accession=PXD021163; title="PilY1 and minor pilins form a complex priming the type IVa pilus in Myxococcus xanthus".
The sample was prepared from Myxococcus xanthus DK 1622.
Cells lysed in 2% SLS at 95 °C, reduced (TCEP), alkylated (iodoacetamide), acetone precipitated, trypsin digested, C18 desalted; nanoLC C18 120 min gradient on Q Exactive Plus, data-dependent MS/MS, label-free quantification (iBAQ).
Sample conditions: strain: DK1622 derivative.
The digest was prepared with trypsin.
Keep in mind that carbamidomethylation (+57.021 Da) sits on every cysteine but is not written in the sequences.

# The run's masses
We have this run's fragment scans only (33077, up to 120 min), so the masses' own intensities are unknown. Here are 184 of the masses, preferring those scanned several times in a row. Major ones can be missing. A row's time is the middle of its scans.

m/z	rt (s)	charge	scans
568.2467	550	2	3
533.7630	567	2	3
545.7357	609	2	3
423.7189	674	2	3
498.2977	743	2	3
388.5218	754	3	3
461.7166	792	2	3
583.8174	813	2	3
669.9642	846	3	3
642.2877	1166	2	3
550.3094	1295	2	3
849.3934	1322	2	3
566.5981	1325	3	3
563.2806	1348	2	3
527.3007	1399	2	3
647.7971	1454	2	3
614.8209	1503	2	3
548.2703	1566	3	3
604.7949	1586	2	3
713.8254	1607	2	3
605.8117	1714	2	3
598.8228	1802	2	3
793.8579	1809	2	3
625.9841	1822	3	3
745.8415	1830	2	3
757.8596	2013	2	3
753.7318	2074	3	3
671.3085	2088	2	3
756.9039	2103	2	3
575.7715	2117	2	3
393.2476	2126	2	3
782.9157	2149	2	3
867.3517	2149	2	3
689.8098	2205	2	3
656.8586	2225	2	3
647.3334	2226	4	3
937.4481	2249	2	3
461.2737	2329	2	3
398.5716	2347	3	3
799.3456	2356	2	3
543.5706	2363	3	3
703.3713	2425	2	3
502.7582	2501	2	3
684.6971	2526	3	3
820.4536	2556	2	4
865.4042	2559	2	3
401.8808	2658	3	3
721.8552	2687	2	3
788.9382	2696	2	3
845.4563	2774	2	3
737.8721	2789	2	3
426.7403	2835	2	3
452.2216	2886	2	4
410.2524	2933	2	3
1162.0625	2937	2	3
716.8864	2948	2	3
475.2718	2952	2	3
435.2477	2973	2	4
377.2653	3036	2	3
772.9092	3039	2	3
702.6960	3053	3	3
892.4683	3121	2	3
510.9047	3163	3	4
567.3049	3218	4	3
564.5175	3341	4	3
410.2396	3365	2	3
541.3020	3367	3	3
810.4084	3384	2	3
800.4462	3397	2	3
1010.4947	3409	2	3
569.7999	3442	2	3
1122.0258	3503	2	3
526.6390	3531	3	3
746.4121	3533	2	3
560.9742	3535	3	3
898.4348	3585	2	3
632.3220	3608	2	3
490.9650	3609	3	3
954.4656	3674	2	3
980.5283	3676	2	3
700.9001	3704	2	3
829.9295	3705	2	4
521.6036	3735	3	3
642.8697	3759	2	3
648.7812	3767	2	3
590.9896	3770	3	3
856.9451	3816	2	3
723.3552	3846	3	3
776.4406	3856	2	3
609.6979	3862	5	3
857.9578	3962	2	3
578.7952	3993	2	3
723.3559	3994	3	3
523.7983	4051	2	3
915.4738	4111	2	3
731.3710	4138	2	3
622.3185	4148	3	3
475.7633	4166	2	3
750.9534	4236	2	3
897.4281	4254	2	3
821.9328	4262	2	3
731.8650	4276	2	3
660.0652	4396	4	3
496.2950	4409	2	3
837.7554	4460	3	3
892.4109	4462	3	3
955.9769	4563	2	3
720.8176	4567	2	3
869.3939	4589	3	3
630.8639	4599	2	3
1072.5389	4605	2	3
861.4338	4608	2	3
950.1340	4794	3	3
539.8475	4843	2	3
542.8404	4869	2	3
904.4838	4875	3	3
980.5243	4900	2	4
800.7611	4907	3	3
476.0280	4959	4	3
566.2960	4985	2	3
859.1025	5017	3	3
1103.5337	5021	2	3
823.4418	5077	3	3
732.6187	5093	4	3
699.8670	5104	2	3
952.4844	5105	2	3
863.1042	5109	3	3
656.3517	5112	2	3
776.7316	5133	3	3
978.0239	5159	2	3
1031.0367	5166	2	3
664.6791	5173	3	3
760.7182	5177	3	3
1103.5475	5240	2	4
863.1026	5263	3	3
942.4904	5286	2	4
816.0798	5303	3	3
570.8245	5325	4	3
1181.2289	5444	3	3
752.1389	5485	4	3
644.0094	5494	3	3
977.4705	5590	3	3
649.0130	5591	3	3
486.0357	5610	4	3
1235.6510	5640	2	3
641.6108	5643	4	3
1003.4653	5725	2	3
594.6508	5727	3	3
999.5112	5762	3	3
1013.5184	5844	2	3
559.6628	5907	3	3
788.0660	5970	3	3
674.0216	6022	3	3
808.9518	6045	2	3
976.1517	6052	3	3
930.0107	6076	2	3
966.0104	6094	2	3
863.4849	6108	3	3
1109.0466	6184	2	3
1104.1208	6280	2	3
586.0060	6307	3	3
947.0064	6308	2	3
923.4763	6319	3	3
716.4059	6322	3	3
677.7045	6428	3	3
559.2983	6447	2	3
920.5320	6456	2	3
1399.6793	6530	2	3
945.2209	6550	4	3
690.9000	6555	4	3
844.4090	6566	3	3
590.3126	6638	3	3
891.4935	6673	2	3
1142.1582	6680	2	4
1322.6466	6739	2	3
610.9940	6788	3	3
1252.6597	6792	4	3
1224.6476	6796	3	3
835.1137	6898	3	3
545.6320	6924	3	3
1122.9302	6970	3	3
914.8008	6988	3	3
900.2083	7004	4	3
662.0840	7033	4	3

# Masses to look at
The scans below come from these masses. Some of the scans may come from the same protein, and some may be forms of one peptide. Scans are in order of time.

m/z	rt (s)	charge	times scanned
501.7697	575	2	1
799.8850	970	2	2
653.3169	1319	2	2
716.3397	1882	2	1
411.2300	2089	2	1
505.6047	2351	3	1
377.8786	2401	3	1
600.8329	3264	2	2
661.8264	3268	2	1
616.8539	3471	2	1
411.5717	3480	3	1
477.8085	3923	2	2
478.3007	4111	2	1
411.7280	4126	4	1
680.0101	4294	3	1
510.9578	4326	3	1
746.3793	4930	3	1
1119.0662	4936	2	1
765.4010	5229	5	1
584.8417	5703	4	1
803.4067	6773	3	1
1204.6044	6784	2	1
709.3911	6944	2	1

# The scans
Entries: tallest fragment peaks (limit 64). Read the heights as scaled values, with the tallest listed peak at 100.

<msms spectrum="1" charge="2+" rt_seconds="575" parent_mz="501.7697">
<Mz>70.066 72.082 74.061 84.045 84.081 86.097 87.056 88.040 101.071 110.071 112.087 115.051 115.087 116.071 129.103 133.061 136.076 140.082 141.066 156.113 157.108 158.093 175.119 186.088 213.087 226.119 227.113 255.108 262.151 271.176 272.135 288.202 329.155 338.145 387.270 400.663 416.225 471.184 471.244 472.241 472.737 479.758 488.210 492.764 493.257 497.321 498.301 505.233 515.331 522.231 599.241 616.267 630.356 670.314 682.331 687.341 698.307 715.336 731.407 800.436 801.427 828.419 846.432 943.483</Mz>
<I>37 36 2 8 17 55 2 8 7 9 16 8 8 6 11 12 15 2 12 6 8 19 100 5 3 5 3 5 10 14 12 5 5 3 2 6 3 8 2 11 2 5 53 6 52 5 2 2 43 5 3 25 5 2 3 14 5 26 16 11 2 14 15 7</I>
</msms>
Matched peaks:
y1: 175.12
y2: 288.20
y3: 387.27
y4: 515.33
y5: 630.36
y6: 731.41
y7: 846.43
b2: 272.14
b4: 488.21
b5: 616.27
b6: 715.34
b7: 828.42
y1-H2O: 157.11
y1-NH3: 158.09
y2-NH3: 271.18
y4-H2O: 497.32
y4-NH3: 498.30
b2-NH3: 255.11
b4-NH3: 471.18
b5-NH3: 599.24
b6-NH3: 698.31
a6: 687.34
prec-H2O++: 492.76
prec-NH3++: 493.26
imm(V): 72.08
imm(T): 74.06
imm(Q-NH3): 84.05
imm(L/I): 86.10
imm(D): 88.04
imm(Q): 101.07
imm(R-NH3): 112.09
Rank 1: RDTDQVIR - almost certain

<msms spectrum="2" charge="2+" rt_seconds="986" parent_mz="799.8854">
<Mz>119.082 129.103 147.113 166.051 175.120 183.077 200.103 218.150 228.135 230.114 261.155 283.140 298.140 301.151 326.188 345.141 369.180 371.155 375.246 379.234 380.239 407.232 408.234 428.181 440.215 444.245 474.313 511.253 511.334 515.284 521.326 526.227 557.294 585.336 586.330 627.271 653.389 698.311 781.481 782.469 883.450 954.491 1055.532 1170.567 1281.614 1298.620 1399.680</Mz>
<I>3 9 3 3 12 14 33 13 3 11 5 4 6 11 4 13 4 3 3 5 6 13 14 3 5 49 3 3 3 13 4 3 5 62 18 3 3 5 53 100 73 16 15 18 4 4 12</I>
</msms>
Matched peaks:
y1: 147.11
y2: 218.15
y4: 444.25
y5: 515.28
y9: 883.45
y10: 954.49
y11: 1055.53
y12: 1170.57
y13: 1298.62
y14: 1399.68
b2: 200.10
b3: 301.15
y1-H2O: 129.10
b2-NH3: 183.08
b3-H2O: 283.14
b5-H2O: 526.23
b6-H2O: 627.27
b7-H2O: 698.31
internal QT: 230.11
internal PAE: 298.14
internal TQD: 345.14
internal APAE: 369.18
internal PAEAA: 440.22
Rank 1: AQTQDTAPAEAAPEAK - almost certain

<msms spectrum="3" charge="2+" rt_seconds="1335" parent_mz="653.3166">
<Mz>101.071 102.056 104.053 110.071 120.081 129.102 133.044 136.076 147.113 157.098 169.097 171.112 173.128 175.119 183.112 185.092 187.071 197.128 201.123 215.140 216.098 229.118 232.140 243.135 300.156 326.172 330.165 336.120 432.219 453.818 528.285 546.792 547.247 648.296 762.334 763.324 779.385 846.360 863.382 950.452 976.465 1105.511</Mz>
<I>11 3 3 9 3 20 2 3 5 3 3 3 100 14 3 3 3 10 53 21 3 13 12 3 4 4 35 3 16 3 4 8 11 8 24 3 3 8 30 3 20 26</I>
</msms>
Matched peaks:
y1: 175.12
y2: 232.14
y4: 432.22
y5: 547.25
y6: 648.30
y7: 762.33
y8: 863.38
y9: 976.47
y10: 1105.51
b2: 201.12
b3: 330.17
y8-NH3: 846.36
b2-H2O: 183.11
a2: 173.13
internal DA: 187.07
internal IT-H2O: 197.13
internal IT: 215.14
internal TN: 216.10
internal VE: 229.12
internal EI: 243.14
imm(E): 102.06
Rank 1: TVEITNTDAEGR - almost certain

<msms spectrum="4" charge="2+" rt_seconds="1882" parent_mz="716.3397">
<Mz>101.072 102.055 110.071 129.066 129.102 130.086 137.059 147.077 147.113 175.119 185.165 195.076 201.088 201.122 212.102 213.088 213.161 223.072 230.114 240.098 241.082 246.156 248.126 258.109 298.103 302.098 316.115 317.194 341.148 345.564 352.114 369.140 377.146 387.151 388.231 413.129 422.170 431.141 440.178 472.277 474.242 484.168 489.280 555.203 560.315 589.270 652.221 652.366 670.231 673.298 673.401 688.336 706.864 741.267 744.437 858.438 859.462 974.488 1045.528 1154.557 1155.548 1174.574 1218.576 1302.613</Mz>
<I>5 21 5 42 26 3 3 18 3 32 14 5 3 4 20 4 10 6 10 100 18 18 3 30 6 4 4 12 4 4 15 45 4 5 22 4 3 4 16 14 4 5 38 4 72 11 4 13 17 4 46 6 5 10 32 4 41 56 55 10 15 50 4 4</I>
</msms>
Matched peaks:
y1: 175.12
y2: 246.16
y3: 317.19
y4: 388.23
y5: 489.28
y6: 560.32
y7: 673.40
y8: 744.44
y9: 859.46
y10: 974.49
y11: 1045.53
y12: 1174.57
b2: 258.11
b3: 387.15
b2-H2O: 240.10
b2-NH3: 241.08
b3-H2O: 369.14
b4-H2O: 440.18
b5-H2O: 555.20
b6-H2O: 670.23
b7-H2O: 741.27
a1: 102.06
a2: 230.11
internal EA: 201.09
internal EAD-H2O: 298.10
internal ADD: 302.10
internal EAD: 316.12
internal EADD: 431.14
imm(Q): 101.07
Rank 1: EQEADDALATAAAR - almost certain

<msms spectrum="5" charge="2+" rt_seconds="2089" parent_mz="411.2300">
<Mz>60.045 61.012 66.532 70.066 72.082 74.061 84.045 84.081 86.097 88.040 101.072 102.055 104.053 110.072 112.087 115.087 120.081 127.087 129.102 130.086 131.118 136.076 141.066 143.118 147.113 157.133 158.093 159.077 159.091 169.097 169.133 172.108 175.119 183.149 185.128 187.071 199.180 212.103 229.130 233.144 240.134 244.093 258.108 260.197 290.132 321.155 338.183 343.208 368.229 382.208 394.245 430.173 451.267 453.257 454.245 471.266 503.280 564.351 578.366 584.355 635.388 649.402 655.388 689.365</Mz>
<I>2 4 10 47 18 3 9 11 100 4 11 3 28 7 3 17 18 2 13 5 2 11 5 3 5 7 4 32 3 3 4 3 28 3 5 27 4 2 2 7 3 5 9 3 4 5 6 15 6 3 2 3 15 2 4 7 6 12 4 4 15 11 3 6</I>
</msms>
Matched peaks:
y1: 175.12
y2: 338.18
y3: 451.27
y4: 564.35
y5: 635.39
b2: 187.07
b3: 258.11
y1-NH3: 158.09
y2-NH3: 321.16
a1: 88.04
a2: 159.08
internal AL-CO: 157.13
internal AL: 185.13
imm(L/I): 86.10
imm(R-NH3): 112.09
imm(Y): 136.08
Rank 1: DAALLYR - almost certain

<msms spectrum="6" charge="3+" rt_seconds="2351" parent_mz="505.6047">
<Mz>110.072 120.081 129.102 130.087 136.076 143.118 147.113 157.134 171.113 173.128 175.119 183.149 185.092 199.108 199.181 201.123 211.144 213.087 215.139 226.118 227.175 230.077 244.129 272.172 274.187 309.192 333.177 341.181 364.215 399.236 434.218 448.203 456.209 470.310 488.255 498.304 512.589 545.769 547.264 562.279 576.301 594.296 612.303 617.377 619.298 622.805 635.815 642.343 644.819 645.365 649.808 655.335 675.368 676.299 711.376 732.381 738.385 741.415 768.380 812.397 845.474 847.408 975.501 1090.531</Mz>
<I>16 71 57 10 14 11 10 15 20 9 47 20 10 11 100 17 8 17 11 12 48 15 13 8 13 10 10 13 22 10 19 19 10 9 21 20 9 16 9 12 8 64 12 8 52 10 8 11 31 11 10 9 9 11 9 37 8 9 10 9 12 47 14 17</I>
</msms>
Matched peaks:
y1: 175.12
y2: 274.19
y3: 434.22
y4: 562.28
y5: 619.30
y6: 732.38
y7: 847.41
y8: 975.50
y8++: 488.26
y9: 1090.53
y9++: 545.77
y10++: 594.30
y11++: 644.82
b2: 227.18
y11-H2O++: 635.82
b11-H2O++: 612.30
a2: 199.18
internal LG-CO: 143.12
internal LG: 171.11
internal PD-CO: 185.09
internal TP: 199.11
internal PD: 213.09
internal LT: 215.14
internal DK: 244.13
internal PDK: 341.18
internal PDKD: 456.21
Rank 1: LLTPDKDLGQCVR - almost certain
Another precursor seems to contribute: LREVFAQDNVAVVKDGEK (4+), giving y1 147.11, y3 333.18, b3 399.24, y4 448.20, b4 498.30, y5 576.30, y6 675.37, y8 845.47

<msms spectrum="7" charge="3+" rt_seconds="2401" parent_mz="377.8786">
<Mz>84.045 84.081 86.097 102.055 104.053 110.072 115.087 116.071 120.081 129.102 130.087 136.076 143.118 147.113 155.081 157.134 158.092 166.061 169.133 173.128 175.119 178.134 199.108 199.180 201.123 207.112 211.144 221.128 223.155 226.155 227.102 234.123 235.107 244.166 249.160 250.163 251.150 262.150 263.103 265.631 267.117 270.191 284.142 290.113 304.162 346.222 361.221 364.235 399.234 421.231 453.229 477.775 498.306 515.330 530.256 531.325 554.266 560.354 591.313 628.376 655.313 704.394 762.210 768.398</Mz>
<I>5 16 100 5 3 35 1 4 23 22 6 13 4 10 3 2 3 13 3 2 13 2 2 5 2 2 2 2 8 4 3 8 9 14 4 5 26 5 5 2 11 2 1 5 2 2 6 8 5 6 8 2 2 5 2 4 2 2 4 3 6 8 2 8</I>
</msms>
Matched peaks:
y1: 147.11
y2: 244.17
y4: 554.27
y5: 655.31
y6: 768.40
y7++: 453.23
b3: 364.24
y1-H2O: 129.10
y1-NH3: 130.09
y2-H2O: 226.16
y5-CH4SO: 591.31
y6-CH4SO: 704.39
y7-CH4SO++: 421.23
b3-H2O: 346.22
b5-H2O: 560.35
a2: 199.18
internal IH-CO: 223.16
internal IH: 251.15
imm(K-NH3): 84.08
imm(L/I): 86.10
imm(M): 104.05
imm(H): 110.07
imm(Y): 136.08
Rank 1: LIHLTYM(+15.99)PK - almost certain

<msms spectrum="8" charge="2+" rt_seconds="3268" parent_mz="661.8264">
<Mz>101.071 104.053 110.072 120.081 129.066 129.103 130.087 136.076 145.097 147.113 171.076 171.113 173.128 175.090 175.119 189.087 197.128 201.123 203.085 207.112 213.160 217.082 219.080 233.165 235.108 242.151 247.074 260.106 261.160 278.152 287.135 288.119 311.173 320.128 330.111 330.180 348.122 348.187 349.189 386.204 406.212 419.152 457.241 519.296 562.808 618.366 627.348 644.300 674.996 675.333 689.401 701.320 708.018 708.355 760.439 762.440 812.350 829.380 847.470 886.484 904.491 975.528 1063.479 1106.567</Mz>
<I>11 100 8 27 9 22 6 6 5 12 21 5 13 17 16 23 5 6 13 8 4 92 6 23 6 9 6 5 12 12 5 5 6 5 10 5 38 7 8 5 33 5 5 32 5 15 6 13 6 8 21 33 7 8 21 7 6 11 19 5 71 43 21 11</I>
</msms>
Matched peaks:
y1: 147.11
y2: 278.15
y3: 349.19
y4: 406.21
y5: 519.30
y6: 618.37
y7: 689.40
y8: 760.44
y9: 847.47
y10: 904.49
y11: 975.53
y12: 1106.57
b2: 217.08
b3: 348.12
y1-H2O: 129.10
y1-NH3: 130.09
y10-H2O: 886.48
b3-H2O: 330.11
a2: 189.09
a3: 320.13
internal AG-CO: 101.07
internal AG: 129.07
internal AV: 171.11
internal MA-CO: 175.09
internal MA: 203.09
internal VL: 213.16
internal DM-CO: 219.08
internal AAV: 242.15
internal DM: 247.07
internal MAG: 260.11
internal AGSA: 287.14
imm(M): 104.05
Rank 1: TDMAGSAAVLGAMK - almost certain
Another precursor seems to contribute: LFSFQGPGAEDR (2+), giving y1 175.12, b2 261.16, y6 644.30, y7 701.32, y8 829.38, y10 1063.48

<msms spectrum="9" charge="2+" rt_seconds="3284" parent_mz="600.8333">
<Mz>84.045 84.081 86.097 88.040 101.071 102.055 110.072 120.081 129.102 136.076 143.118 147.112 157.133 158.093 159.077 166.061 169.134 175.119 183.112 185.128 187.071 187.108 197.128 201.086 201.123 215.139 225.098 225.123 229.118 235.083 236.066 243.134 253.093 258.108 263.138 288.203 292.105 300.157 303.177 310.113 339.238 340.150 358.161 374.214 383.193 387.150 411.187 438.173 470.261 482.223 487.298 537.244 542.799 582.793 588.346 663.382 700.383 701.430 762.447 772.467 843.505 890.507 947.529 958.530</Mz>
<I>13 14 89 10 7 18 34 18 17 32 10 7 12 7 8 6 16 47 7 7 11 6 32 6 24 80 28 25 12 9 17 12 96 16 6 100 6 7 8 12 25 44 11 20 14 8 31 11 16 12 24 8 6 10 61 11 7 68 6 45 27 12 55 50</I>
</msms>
Matched peaks:
y1: 175.12
y2: 303.18
y3: 374.21
y4: 487.30
y5: 588.35
y6: 701.43
y7: 772.47
y8: 843.51
y9: 958.53
b2: 243.13
b3: 358.16
y1-NH3: 158.09
b2-H2O: 225.12
b3-H2O: 340.15
b4-H2O: 411.19
b5-H2O: 482.22
a1: 102.06
a2: 215.14
internal AL-CO: 157.13
internal DA-CO: 159.08
internal AL: 185.13
internal DA: 187.07
internal LD-CO: 201.12
internal LD: 229.12
internal DAA: 258.11
internal LDA: 300.16
imm(E-H2O): 84.05
imm(L/I): 86.10
imm(D): 88.04
imm(Q): 101.07
Rank 1: ELDAALTLAQR - almost certain

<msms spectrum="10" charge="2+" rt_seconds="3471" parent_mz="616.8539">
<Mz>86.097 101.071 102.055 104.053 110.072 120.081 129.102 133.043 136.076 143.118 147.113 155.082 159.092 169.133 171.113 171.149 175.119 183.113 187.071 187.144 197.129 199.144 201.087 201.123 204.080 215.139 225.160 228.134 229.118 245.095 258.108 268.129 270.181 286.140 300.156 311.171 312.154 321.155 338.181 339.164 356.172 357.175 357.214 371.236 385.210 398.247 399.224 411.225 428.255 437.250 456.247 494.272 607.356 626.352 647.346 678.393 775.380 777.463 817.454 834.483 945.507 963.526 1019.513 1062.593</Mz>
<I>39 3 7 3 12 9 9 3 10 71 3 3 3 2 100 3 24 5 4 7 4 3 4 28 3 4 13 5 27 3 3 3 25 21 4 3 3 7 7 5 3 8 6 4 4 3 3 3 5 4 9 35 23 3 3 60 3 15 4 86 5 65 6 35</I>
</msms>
Matched peaks:
y1: 175.12
y2: 338.18
y3: 437.25
y4: 494.27
y5: 607.36
y6: 678.39
y7: 777.46
y8: 834.48
y9: 963.53
y10: 1062.59
b2: 171.11
b3: 270.18
b4: 399.22
b5: 456.25
b7: 626.35
y2-NH3: 321.16
y8-NH3: 817.45
y9-H2O: 945.51
a2: 143.12
internal VV-CO: 171.15
internal EG: 187.07
internal VV: 199.14
internal VE-CO: 201.12
internal GVA: 228.13
internal VE: 229.12
internal VEG-H2O: 268.13
internal VEG: 286.14
internal EGVA: 357.18
internal VVEG: 385.21
imm(L/I): 86.10
imm(E): 102.06
imm(Y): 136.08
Rank 1: AVVEGVALGVYR - almost certain

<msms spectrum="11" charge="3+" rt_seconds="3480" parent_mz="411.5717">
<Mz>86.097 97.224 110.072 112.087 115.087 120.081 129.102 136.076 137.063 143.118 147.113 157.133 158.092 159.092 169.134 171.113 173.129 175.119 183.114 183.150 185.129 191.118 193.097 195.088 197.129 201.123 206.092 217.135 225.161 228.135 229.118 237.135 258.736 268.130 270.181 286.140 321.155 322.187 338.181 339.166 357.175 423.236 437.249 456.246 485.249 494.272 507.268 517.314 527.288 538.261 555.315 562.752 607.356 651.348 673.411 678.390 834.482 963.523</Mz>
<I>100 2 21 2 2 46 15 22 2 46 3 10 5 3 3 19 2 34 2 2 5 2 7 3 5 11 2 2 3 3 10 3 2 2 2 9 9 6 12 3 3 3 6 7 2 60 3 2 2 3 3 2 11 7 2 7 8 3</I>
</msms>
The same neutral mass as scan 10, in a different charge state and at about the same time. Recurring here: scan 10's y1, y2, y3, y4, y5, y6, y8 and y9.
Matched peaks:
y1: 175.12
y2: 338.18
y3: 437.25
y4: 494.27
y5: 607.36
y6: 678.39
y8: 834.48
y9: 963.52
b2: 171.11
b3: 270.18
b5: 456.25
b6: 555.32
y1-NH3: 158.09
y2-NH3: 321.16
a2: 143.12
internal AL-CO: 157.13
internal AL: 185.13
internal VE-CO: 201.12
internal GVA: 228.14
internal VE: 229.12
internal VEG-H2O: 268.13
internal VEG: 286.14
internal EGVA: 357.18
imm(L/I): 86.10
imm(R-NH3): 112.09
imm(Y): 136.08
Rank 1: AVVEGVALGVYR - almost certain

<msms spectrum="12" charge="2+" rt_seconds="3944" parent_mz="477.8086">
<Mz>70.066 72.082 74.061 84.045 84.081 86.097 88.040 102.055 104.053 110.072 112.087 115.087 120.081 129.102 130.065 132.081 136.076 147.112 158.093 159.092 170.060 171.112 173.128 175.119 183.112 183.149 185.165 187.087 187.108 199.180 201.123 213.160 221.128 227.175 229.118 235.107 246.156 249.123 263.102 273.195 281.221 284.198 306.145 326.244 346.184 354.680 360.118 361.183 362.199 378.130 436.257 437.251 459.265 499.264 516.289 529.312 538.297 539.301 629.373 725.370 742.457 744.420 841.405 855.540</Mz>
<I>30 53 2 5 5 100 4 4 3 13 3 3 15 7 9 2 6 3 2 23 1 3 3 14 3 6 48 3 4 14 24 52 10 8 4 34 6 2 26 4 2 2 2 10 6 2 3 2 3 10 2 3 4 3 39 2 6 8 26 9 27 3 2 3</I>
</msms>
Matched peaks:
y1: 175.12
y3: 346.18
y4: 459.27
y5: 516.29
y6: 629.37
y7: 742.46
y8: 855.54
b2: 213.16
b3: 326.24
y1-NH3: 158.09
y5-NH3: 499.26
a2: 185.17
internal LG: 171.11
internal LL-CO: 199.18
internal LL: 227.18
internal LLG: 284.20
imm(V): 72.08
imm(L/I): 86.10
imm(R-NH3): 112.09
Rank 1: VLLLGLGNR - almost certain

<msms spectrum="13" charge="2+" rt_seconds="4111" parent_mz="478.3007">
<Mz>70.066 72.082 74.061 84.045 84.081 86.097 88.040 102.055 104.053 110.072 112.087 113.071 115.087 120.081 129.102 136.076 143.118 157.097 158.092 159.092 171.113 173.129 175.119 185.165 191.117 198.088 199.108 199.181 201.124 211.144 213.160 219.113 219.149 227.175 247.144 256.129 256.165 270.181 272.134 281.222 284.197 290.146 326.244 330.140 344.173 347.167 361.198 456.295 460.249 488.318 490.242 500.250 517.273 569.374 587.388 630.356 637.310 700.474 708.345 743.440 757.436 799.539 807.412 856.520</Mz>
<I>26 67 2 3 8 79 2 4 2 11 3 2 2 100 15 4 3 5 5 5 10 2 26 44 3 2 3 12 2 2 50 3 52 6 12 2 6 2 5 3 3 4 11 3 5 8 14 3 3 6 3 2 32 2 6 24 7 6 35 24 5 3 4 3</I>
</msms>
Matched peaks:
y1: 175.12
y2: 290.15
y3: 347.17
y4: 460.25
y5: 517.27
y6: 630.36
y7: 743.44
y8: 856.52
b2: 213.16
b3: 326.24
y1-NH3: 158.09
y2-H2O: 272.13
y3-NH3: 330.14
y5-NH3: 500.25
a2: 185.17
internal LG-CO: 143.12
internal LG: 171.11
internal LL-CO: 199.18
internal LL: 227.18
internal LLG: 284.20
imm(V): 72.08
imm(L/I): 86.10
imm(D): 88.04
imm(R-NH3): 112.09
Rank 1: VLLLGLGDR - almost certain
Another precursor seems to contribute: FVAFEWR (2+), giving b2 247.14, y2 361.20, y3 490.24, y4 637.31, y5 708.35, y6 807.41

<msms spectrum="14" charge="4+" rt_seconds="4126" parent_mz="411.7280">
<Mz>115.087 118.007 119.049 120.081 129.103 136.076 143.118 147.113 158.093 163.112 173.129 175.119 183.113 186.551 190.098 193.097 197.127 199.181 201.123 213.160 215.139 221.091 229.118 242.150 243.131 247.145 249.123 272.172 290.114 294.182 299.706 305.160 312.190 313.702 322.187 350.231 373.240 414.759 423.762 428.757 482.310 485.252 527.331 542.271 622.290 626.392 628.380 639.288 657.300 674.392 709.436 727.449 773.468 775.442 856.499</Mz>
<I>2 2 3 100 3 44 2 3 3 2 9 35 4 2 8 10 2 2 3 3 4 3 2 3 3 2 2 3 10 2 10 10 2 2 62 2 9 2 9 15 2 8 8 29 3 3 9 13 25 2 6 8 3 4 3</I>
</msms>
Matched peaks:
y1: 175.12
y2: 322.19
y3: 485.25
y3++: 243.13
y4: 542.27
y5: 657.30
b4: 527.33
b5: 626.39
b5++: 313.70
b6: 773.47
y1-NH3: 158.09
y2-NH3: 305.16
y5-H2O: 639.29
b7-H2O: 856.50
b7-H2O++: 428.76
internal GY-CO: 193.10
internal TL-H2O: 197.13
internal EV-CO: 201.12
internal TL: 215.14
internal GY: 221.09
internal EV: 229.12
internal VF: 247.15
internal FT: 249.12
imm(F): 120.08
imm(Y): 136.08
Rank 1: RKLEVFTLDGYFR - almost certain

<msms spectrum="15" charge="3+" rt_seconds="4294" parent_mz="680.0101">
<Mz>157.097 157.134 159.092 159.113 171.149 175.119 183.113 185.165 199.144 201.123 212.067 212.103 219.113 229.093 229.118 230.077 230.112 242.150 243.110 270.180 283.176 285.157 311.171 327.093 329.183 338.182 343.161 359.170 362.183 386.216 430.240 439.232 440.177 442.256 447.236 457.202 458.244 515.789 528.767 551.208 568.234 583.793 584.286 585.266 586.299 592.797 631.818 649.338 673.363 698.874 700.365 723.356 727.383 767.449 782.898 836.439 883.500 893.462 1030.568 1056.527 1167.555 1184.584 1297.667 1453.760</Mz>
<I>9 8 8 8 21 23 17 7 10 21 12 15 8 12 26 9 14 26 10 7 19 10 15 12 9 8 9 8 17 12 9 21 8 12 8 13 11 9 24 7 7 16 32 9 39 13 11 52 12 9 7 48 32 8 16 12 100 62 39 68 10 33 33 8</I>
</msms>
Matched peaks:
y1: 175.12
y2: 338.18
y3: 439.23
y4: 586.30
y5: 723.36
y5++: 362.18
y6: 836.44
y7: 893.46
y7++: 447.24
y8: 1056.53
y8++: 528.77
y9: 1184.58
y9++: 592.80
y10: 1297.67
y10++: 649.34
y11++: 698.87
y12: 1453.76
y12++: 727.38
b2: 229.12
b3: 343.16
b4: 457.20
b5: 585.27
y9-NH3: 1167.56
y9-H2O++: 583.79
y9-NH3++: 584.29
y13-NH3++: 782.90
b4-NH3: 440.18
b5-NH3: 568.23
a2: 201.12
internal GV: 157.10
internal NN: 229.09
internal DN: 230.08
internal LQ: 242.15
internal NQ: 243.11
internal GVL: 270.18
internal QGV: 285.16
Rank 1: LDNNQGVLQYGLHFTYR - almost certain
Another precursor seems to contribute: AGTVFPLANEALR (2+), giving b3 230.11, b4 329.18, y6 673.36, y8 883.50, y9 1030.57

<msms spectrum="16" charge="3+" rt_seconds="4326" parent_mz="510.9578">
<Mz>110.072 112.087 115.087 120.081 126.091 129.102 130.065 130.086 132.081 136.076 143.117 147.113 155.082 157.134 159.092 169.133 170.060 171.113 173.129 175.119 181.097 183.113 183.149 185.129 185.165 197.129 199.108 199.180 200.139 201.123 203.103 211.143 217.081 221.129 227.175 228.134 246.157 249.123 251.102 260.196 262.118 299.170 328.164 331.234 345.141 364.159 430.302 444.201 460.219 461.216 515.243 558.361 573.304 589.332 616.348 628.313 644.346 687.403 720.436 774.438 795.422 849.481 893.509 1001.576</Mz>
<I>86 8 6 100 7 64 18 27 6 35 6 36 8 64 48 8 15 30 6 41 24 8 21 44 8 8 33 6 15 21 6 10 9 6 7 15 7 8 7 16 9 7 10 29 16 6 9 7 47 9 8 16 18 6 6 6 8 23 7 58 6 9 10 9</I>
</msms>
Matched peaks:
y1: 147.11
y2: 260.20
y3: 331.23
y4: 430.30
y5: 558.36
y6: 687.40
y7: 774.44
y9: 1001.58
b2: 185.13
b6: 644.35
y1-H2O: 129.10
y1-NH3: 130.09
a2: 157.13
a6: 616.35
internal QVA: 299.17
internal SEQ: 345.14
internal PTFN: 460.22
internal PTFNI: 573.30
imm(F): 120.08
Rank 1: LAPTFNISEQVALK - almost certain

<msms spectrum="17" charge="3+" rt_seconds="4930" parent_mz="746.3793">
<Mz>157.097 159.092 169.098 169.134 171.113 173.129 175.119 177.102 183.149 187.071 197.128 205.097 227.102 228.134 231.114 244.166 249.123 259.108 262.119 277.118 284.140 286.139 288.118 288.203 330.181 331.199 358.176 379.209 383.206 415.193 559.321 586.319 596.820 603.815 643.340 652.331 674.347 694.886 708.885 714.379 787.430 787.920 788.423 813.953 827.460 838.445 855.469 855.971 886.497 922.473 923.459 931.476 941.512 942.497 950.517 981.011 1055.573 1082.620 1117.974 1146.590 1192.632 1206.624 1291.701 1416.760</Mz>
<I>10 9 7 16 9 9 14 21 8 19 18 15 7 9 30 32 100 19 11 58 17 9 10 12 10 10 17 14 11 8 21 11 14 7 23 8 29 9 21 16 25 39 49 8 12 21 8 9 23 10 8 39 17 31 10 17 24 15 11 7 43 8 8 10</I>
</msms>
Matched peaks:
y2: 244.17
y3: 331.20
y6: 586.32
y7: 643.34
y8: 714.38
y9: 827.46
y10: 942.50
y11: 1055.57
y12: 1192.63
y12++: 596.82
y13: 1291.70
y15++: 787.92
y16++: 838.45
y18++: 931.48
y19++: 981.01
b2: 277.12
y3-H2O++: 157.10
y18-H2O++: 922.47
b2-H2O: 259.11
b3-H2O: 358.18
a2: 249.12
internal PA: 169.10
internal GE: 187.07
internal PW: 284.14
internal VGE: 286.14
internal GET: 288.12
internal PWV: 383.21
imm(W): 159.09
y15++ isotope: 788.42
Rank 1: EFVGETPWVHLDIAGPASSPK - almost certain

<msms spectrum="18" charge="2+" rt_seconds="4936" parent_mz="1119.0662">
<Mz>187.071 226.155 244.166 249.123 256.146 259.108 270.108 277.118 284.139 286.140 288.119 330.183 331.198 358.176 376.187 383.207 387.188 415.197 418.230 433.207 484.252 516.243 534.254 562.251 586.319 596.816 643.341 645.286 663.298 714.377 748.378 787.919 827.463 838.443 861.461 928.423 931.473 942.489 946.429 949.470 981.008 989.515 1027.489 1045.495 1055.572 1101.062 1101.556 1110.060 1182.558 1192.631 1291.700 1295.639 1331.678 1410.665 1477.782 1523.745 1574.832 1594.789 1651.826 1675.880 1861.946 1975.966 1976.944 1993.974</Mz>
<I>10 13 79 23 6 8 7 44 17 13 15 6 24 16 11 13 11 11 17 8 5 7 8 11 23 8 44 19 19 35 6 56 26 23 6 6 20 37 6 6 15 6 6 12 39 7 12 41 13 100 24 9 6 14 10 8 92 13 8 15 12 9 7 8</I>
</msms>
Same neutral mass as scan 17, in a different charge state and at about the same time. The peaks in common include that scan's y11, y12, y12++, y13, y15++, y16++, y18++ and y19++.
Matched peaks:
y2: 244.17
y3: 331.20
y4: 418.23
y6: 586.32
y7: 643.34
y8: 714.38
y9: 827.46
y10: 942.49
y11: 1055.57
y12: 1192.63
y12++: 596.82
y13: 1291.70
y14: 1477.78
y15: 1574.83
y15++: 787.92
y16: 1675.88
y16++: 838.44
y18: 1861.95
y18++: 931.47
y19++: 981.01
b2: 277.12
b3: 376.19
b4: 433.21
b5: 562.25
b6: 663.30
b8: 946.43
b9: 1045.50
b10: 1182.56
b11: 1295.64
b12: 1410.67
b13: 1523.75
b14: 1594.79
b19: 1993.97
y2-H2O: 226.16
b2-H2O: 259.11
b3-H2O: 358.18
b4-H2O: 415.20
b6-H2O: 645.29
b8-H2O: 928.42
b9-H2O: 1027.49
b19-H2O: 1975.97
a2: 249.12
a5: 534.25
prec-H2O++: 1110.06
internal GE: 187.07
internal PW-CO: 256.15
internal GET-H2O: 270.11
internal PW: 284.14
internal VGE: 286.14
internal GET: 288.12
internal PWV: 383.21
internal VGET: 387.19
internal TPWV: 484.25
internal PWVHLD: 748.38
Rank 1: EFVGETPWVHLDIAGPASSPK - almost certain

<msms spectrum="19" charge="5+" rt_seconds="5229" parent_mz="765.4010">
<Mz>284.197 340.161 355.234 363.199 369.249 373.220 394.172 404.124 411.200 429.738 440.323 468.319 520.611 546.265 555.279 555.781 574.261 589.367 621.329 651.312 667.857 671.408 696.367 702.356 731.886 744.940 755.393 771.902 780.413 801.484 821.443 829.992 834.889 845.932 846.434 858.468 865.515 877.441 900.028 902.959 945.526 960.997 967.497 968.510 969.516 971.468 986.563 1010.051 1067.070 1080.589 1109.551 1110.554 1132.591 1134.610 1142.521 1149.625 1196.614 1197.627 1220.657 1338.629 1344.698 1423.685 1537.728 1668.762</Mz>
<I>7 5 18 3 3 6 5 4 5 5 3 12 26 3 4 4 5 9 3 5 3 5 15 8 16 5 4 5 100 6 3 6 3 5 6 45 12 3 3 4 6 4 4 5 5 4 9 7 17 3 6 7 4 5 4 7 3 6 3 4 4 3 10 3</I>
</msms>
Matched peaks:
y3: 363.20
y5: 589.37
y8: 858.47
y8++: 429.74
y9: 986.56
y10: 1149.63
y11: 1220.66
y12++: 667.86
y13++: 696.37
y14++: 731.89
y15++: 780.41
y15+++: 520.61
y16++: 845.93
y17++: 902.96
b3: 284.20
b4: 355.23
b5: 468.32
b13++: 671.41
b14++: 744.94
b15++: 801.48
b16++: 829.99
b17++: 865.52
b18++: 945.53
b19++: 1010.05
b20++: 1067.07
b21++: 1132.59
b21+++: 755.39
y15-NH3++: 771.90
a5: 440.32
internal PAGN: 340.16
internal IAAL: 369.25
internal CEN: 404.12
internal PAGNA: 411.20
internal PAGNAY: 574.26
y16++ isotope: 846.43
Rank 1: VIAALKPPFPVHAFIGACENMPAGNAYKPGDILTSR - almost certain

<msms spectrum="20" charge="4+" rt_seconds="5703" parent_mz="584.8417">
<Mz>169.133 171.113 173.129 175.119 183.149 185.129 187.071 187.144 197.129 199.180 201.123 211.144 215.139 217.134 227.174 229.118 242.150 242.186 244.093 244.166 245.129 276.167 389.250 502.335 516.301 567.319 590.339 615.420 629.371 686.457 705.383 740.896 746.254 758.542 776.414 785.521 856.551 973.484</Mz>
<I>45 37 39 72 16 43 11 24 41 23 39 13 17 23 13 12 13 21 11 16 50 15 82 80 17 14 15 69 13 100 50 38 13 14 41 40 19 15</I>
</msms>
Matched peaks:
y1: 175.12
y2: 276.17
y3: 389.25
y4: 502.34
y5: 615.42
y6: 686.46
y7: 785.52
y8: 856.55
b2: 242.19
b14++: 705.38
b15++: 740.90
b16++: 776.41
internal GL: 171.11
internal AL: 185.13
internal GE: 187.07
internal LT-CO: 187.14
internal LT-H2O: 197.13
internal LL-CO: 199.18
internal LT: 215.14
internal LL: 227.17
internal AAV: 242.15
Rank 1: LKTPGRPTGLMAGEAAVALLLTR - highly likely

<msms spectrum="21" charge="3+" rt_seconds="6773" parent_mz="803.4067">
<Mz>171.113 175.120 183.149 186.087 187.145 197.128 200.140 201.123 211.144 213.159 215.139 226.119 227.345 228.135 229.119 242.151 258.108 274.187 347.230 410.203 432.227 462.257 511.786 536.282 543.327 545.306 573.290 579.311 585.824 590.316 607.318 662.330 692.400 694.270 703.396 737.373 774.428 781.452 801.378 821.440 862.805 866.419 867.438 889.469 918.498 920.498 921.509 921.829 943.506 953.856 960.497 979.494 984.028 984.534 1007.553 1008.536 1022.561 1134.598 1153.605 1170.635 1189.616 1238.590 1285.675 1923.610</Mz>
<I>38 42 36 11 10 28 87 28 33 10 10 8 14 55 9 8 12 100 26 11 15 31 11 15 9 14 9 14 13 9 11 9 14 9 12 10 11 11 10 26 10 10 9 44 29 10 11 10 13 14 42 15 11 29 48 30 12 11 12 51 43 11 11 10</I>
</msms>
Matched peaks:
y3: 347.23
y4: 462.26
y5: 590.32
y6: 703.40
y7: 774.43
y8: 889.47
y9: 960.50
y11: 1170.64
y11++: 585.82
y12: 1285.68
b2: 228.14
b4: 432.23
b5: 545.31
b11: 1238.59
y5-NH3: 573.29
y11-NH3: 1153.61
a2: 200.14
internal ADA: 258.11
Rank 1: NIFGIFSESQDPLADALQDSIK - about even / NLFGIFSESQDPLADALQDSIK - about even
I/L variants: identical fragment masses.

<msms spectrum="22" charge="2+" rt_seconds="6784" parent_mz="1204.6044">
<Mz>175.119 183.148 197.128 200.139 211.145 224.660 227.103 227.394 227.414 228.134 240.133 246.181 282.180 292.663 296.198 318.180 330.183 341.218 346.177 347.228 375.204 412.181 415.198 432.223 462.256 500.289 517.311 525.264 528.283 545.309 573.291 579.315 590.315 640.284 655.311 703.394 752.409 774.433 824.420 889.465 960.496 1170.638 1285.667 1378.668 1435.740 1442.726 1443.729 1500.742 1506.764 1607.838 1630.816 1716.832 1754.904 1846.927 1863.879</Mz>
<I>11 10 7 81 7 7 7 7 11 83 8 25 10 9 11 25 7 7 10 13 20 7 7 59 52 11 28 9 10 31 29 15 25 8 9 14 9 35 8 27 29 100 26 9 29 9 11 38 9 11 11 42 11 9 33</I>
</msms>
Matched peaks:
y3: 347.23
y4: 462.26
y5: 590.32
y6: 703.39
y7: 774.43
y8: 889.47
y9: 960.50
y11: 1170.64
y12: 1285.67
y14: 1500.74
y16: 1716.83
y17: 1863.88
b2: 228.13
b3: 375.20
b4: 432.22
b5: 545.31
y5-NH3: 573.29
b4-NH3: 415.20
b5-NH3: 528.28
a2: 200.14
a5: 517.31
internal PL-CO: 183.15
internal PL: 211.15
internal PLA: 282.18
internal IFG: 318.18
Rank 1: NIFGIFSESQDPLADALQDSIK - about even / NLFGIFSESQDPLADALQDSIK - about even
I/L variants: identical fragment masses.

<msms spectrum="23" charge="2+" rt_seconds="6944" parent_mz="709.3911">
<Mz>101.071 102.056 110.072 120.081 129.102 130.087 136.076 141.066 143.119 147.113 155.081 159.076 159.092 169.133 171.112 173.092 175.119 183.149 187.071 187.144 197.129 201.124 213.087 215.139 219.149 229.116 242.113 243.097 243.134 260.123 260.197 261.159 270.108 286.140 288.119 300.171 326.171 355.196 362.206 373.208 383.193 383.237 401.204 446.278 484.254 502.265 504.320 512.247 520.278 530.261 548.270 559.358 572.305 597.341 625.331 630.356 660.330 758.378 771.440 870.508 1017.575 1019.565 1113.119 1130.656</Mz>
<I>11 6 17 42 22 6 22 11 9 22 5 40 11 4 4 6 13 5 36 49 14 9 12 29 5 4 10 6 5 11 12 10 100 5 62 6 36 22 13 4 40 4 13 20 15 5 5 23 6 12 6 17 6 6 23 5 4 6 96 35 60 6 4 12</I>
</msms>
Matched peaks:
y1: 147.11
y2: 260.20
y3: 446.28
y4: 559.36
y6: 771.44
y7: 870.51
y8: 1017.58
y9: 1130.66
b2: 187.07
b3: 288.12
b4: 401.20
b5: 548.27
y1-H2O: 129.10
y1-NH3: 130.09
b3-H2O: 270.11
b4-H2O: 383.19
b5-H2O: 530.26
a2: 159.08
a3: 260.12
a4: 373.21
a5: 520.28
internal AT-H2O: 155.08
internal VP-CO: 169.13
internal AT: 173.09
internal TL-CO: 187.14
internal VP: 197.13
internal DL-CO: 201.12
internal PD: 213.09
internal TL: 215.14
internal DL: 229.12
internal LF: 261.16
internal LW: 300.17
internal PDL: 326.17
internal TLF: 362.21
internal PDLW: 512.25
internal PDLWL: 625.33
imm(F): 120.08
imm(W): 159.09
Rank 1: DATLFVPDLWLK - almost certain

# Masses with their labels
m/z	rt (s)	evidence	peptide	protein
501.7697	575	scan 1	RDTDQVIR	TIGR04551 family protein (Q1CZV5)
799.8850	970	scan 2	AQTQDTAPAEAAPEAK	pepA
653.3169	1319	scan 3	TVEITNTDAEGR	pepA
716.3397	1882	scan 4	EQEADDALATAAAR	5'-3' exonuclease family protein (Q1DFG4)
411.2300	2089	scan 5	DAALLYR	5'-3' exonuclease family protein (Q1DFG4)
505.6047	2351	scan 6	LLTPDKDLGQCVR	5'-3' exonuclease family protein (Q1DFG4)
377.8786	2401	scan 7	LIHLTYM(+15.99)PK	pepA
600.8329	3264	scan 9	ELDAALTLAQR	pepA
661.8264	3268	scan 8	TDMAGSAAVLGAMK	pepA
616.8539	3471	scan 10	AVVEGVALGVYR	pepA
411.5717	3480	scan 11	AVVEGVALGVYR	pepA
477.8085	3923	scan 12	VLLLGLGNR	pepA
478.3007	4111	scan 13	VLLLGLGDR	pepA (or a close relative)
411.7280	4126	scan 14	RKLEVFTLDGYFR	TIGR04551 family protein (Q1CZV5)
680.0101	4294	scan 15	LDNNQGVLQYGLHFTYR	TIGR04551 family protein (Q1CZV5)
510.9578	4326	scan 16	LAPTFNISEQVALK	TIGR04551 family protein (Q1CZV5)
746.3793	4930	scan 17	EFVGETPWVHLDIAGPASSPK	pepA
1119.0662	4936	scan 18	EFVGETPWVHLDIAGPASSPK	pepA
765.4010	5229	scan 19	VIAALKPPFPVHAFIGACENMPAGNAYKPGDILTSR	pepA
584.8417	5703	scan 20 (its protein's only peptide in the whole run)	LKTPGRPTGLMAGEAAVALLLTR	Conserved domain protein (Q1DG95) (rests on one peptide)
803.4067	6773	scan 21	NIFGIFSESQDPLADALQDSIK (I or L uncertain)	TIGR04551 family protein (Q1CZV5)
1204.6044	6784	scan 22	NIFGIFSESQDPLADALQDSIK (I or L uncertain)	TIGR04551 family protein (Q1CZV5)
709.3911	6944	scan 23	DATLFVPDLWLK	TIGR04551 family protein (Q1CZV5)

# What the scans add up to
- Scans 1, 14, 15, 16, 21, 22 and 23: 6 peptides of TIGR04551 family protein (MXAN_5931, Q1CZV5). These scans cover residues 167-179, 220-233, 258-279, 378-385, 388-404 and 426-437 of its 671 residues.
- Scans 2, 3, 7, 8, 9, 10, 11, 12, 13, 17, 18 and 19: 10 peptides of Probable cytosol aminopeptidase (pepA, Q1D2K4). These scans cover residues 76-84, 127-138, 172-182, 250-258, 295-344, 348-359, 459-479 and 504-519 of its 531 residues. 1 of the peptides could also come from a close relative.
- Scans 4, 5 and 6: 3 peptides of 5'-3' exonuclease family protein (MXAN_0335, Q1DFG4). These scans cover residues 107-120, 130-142 and 237-243 of its 294 residues.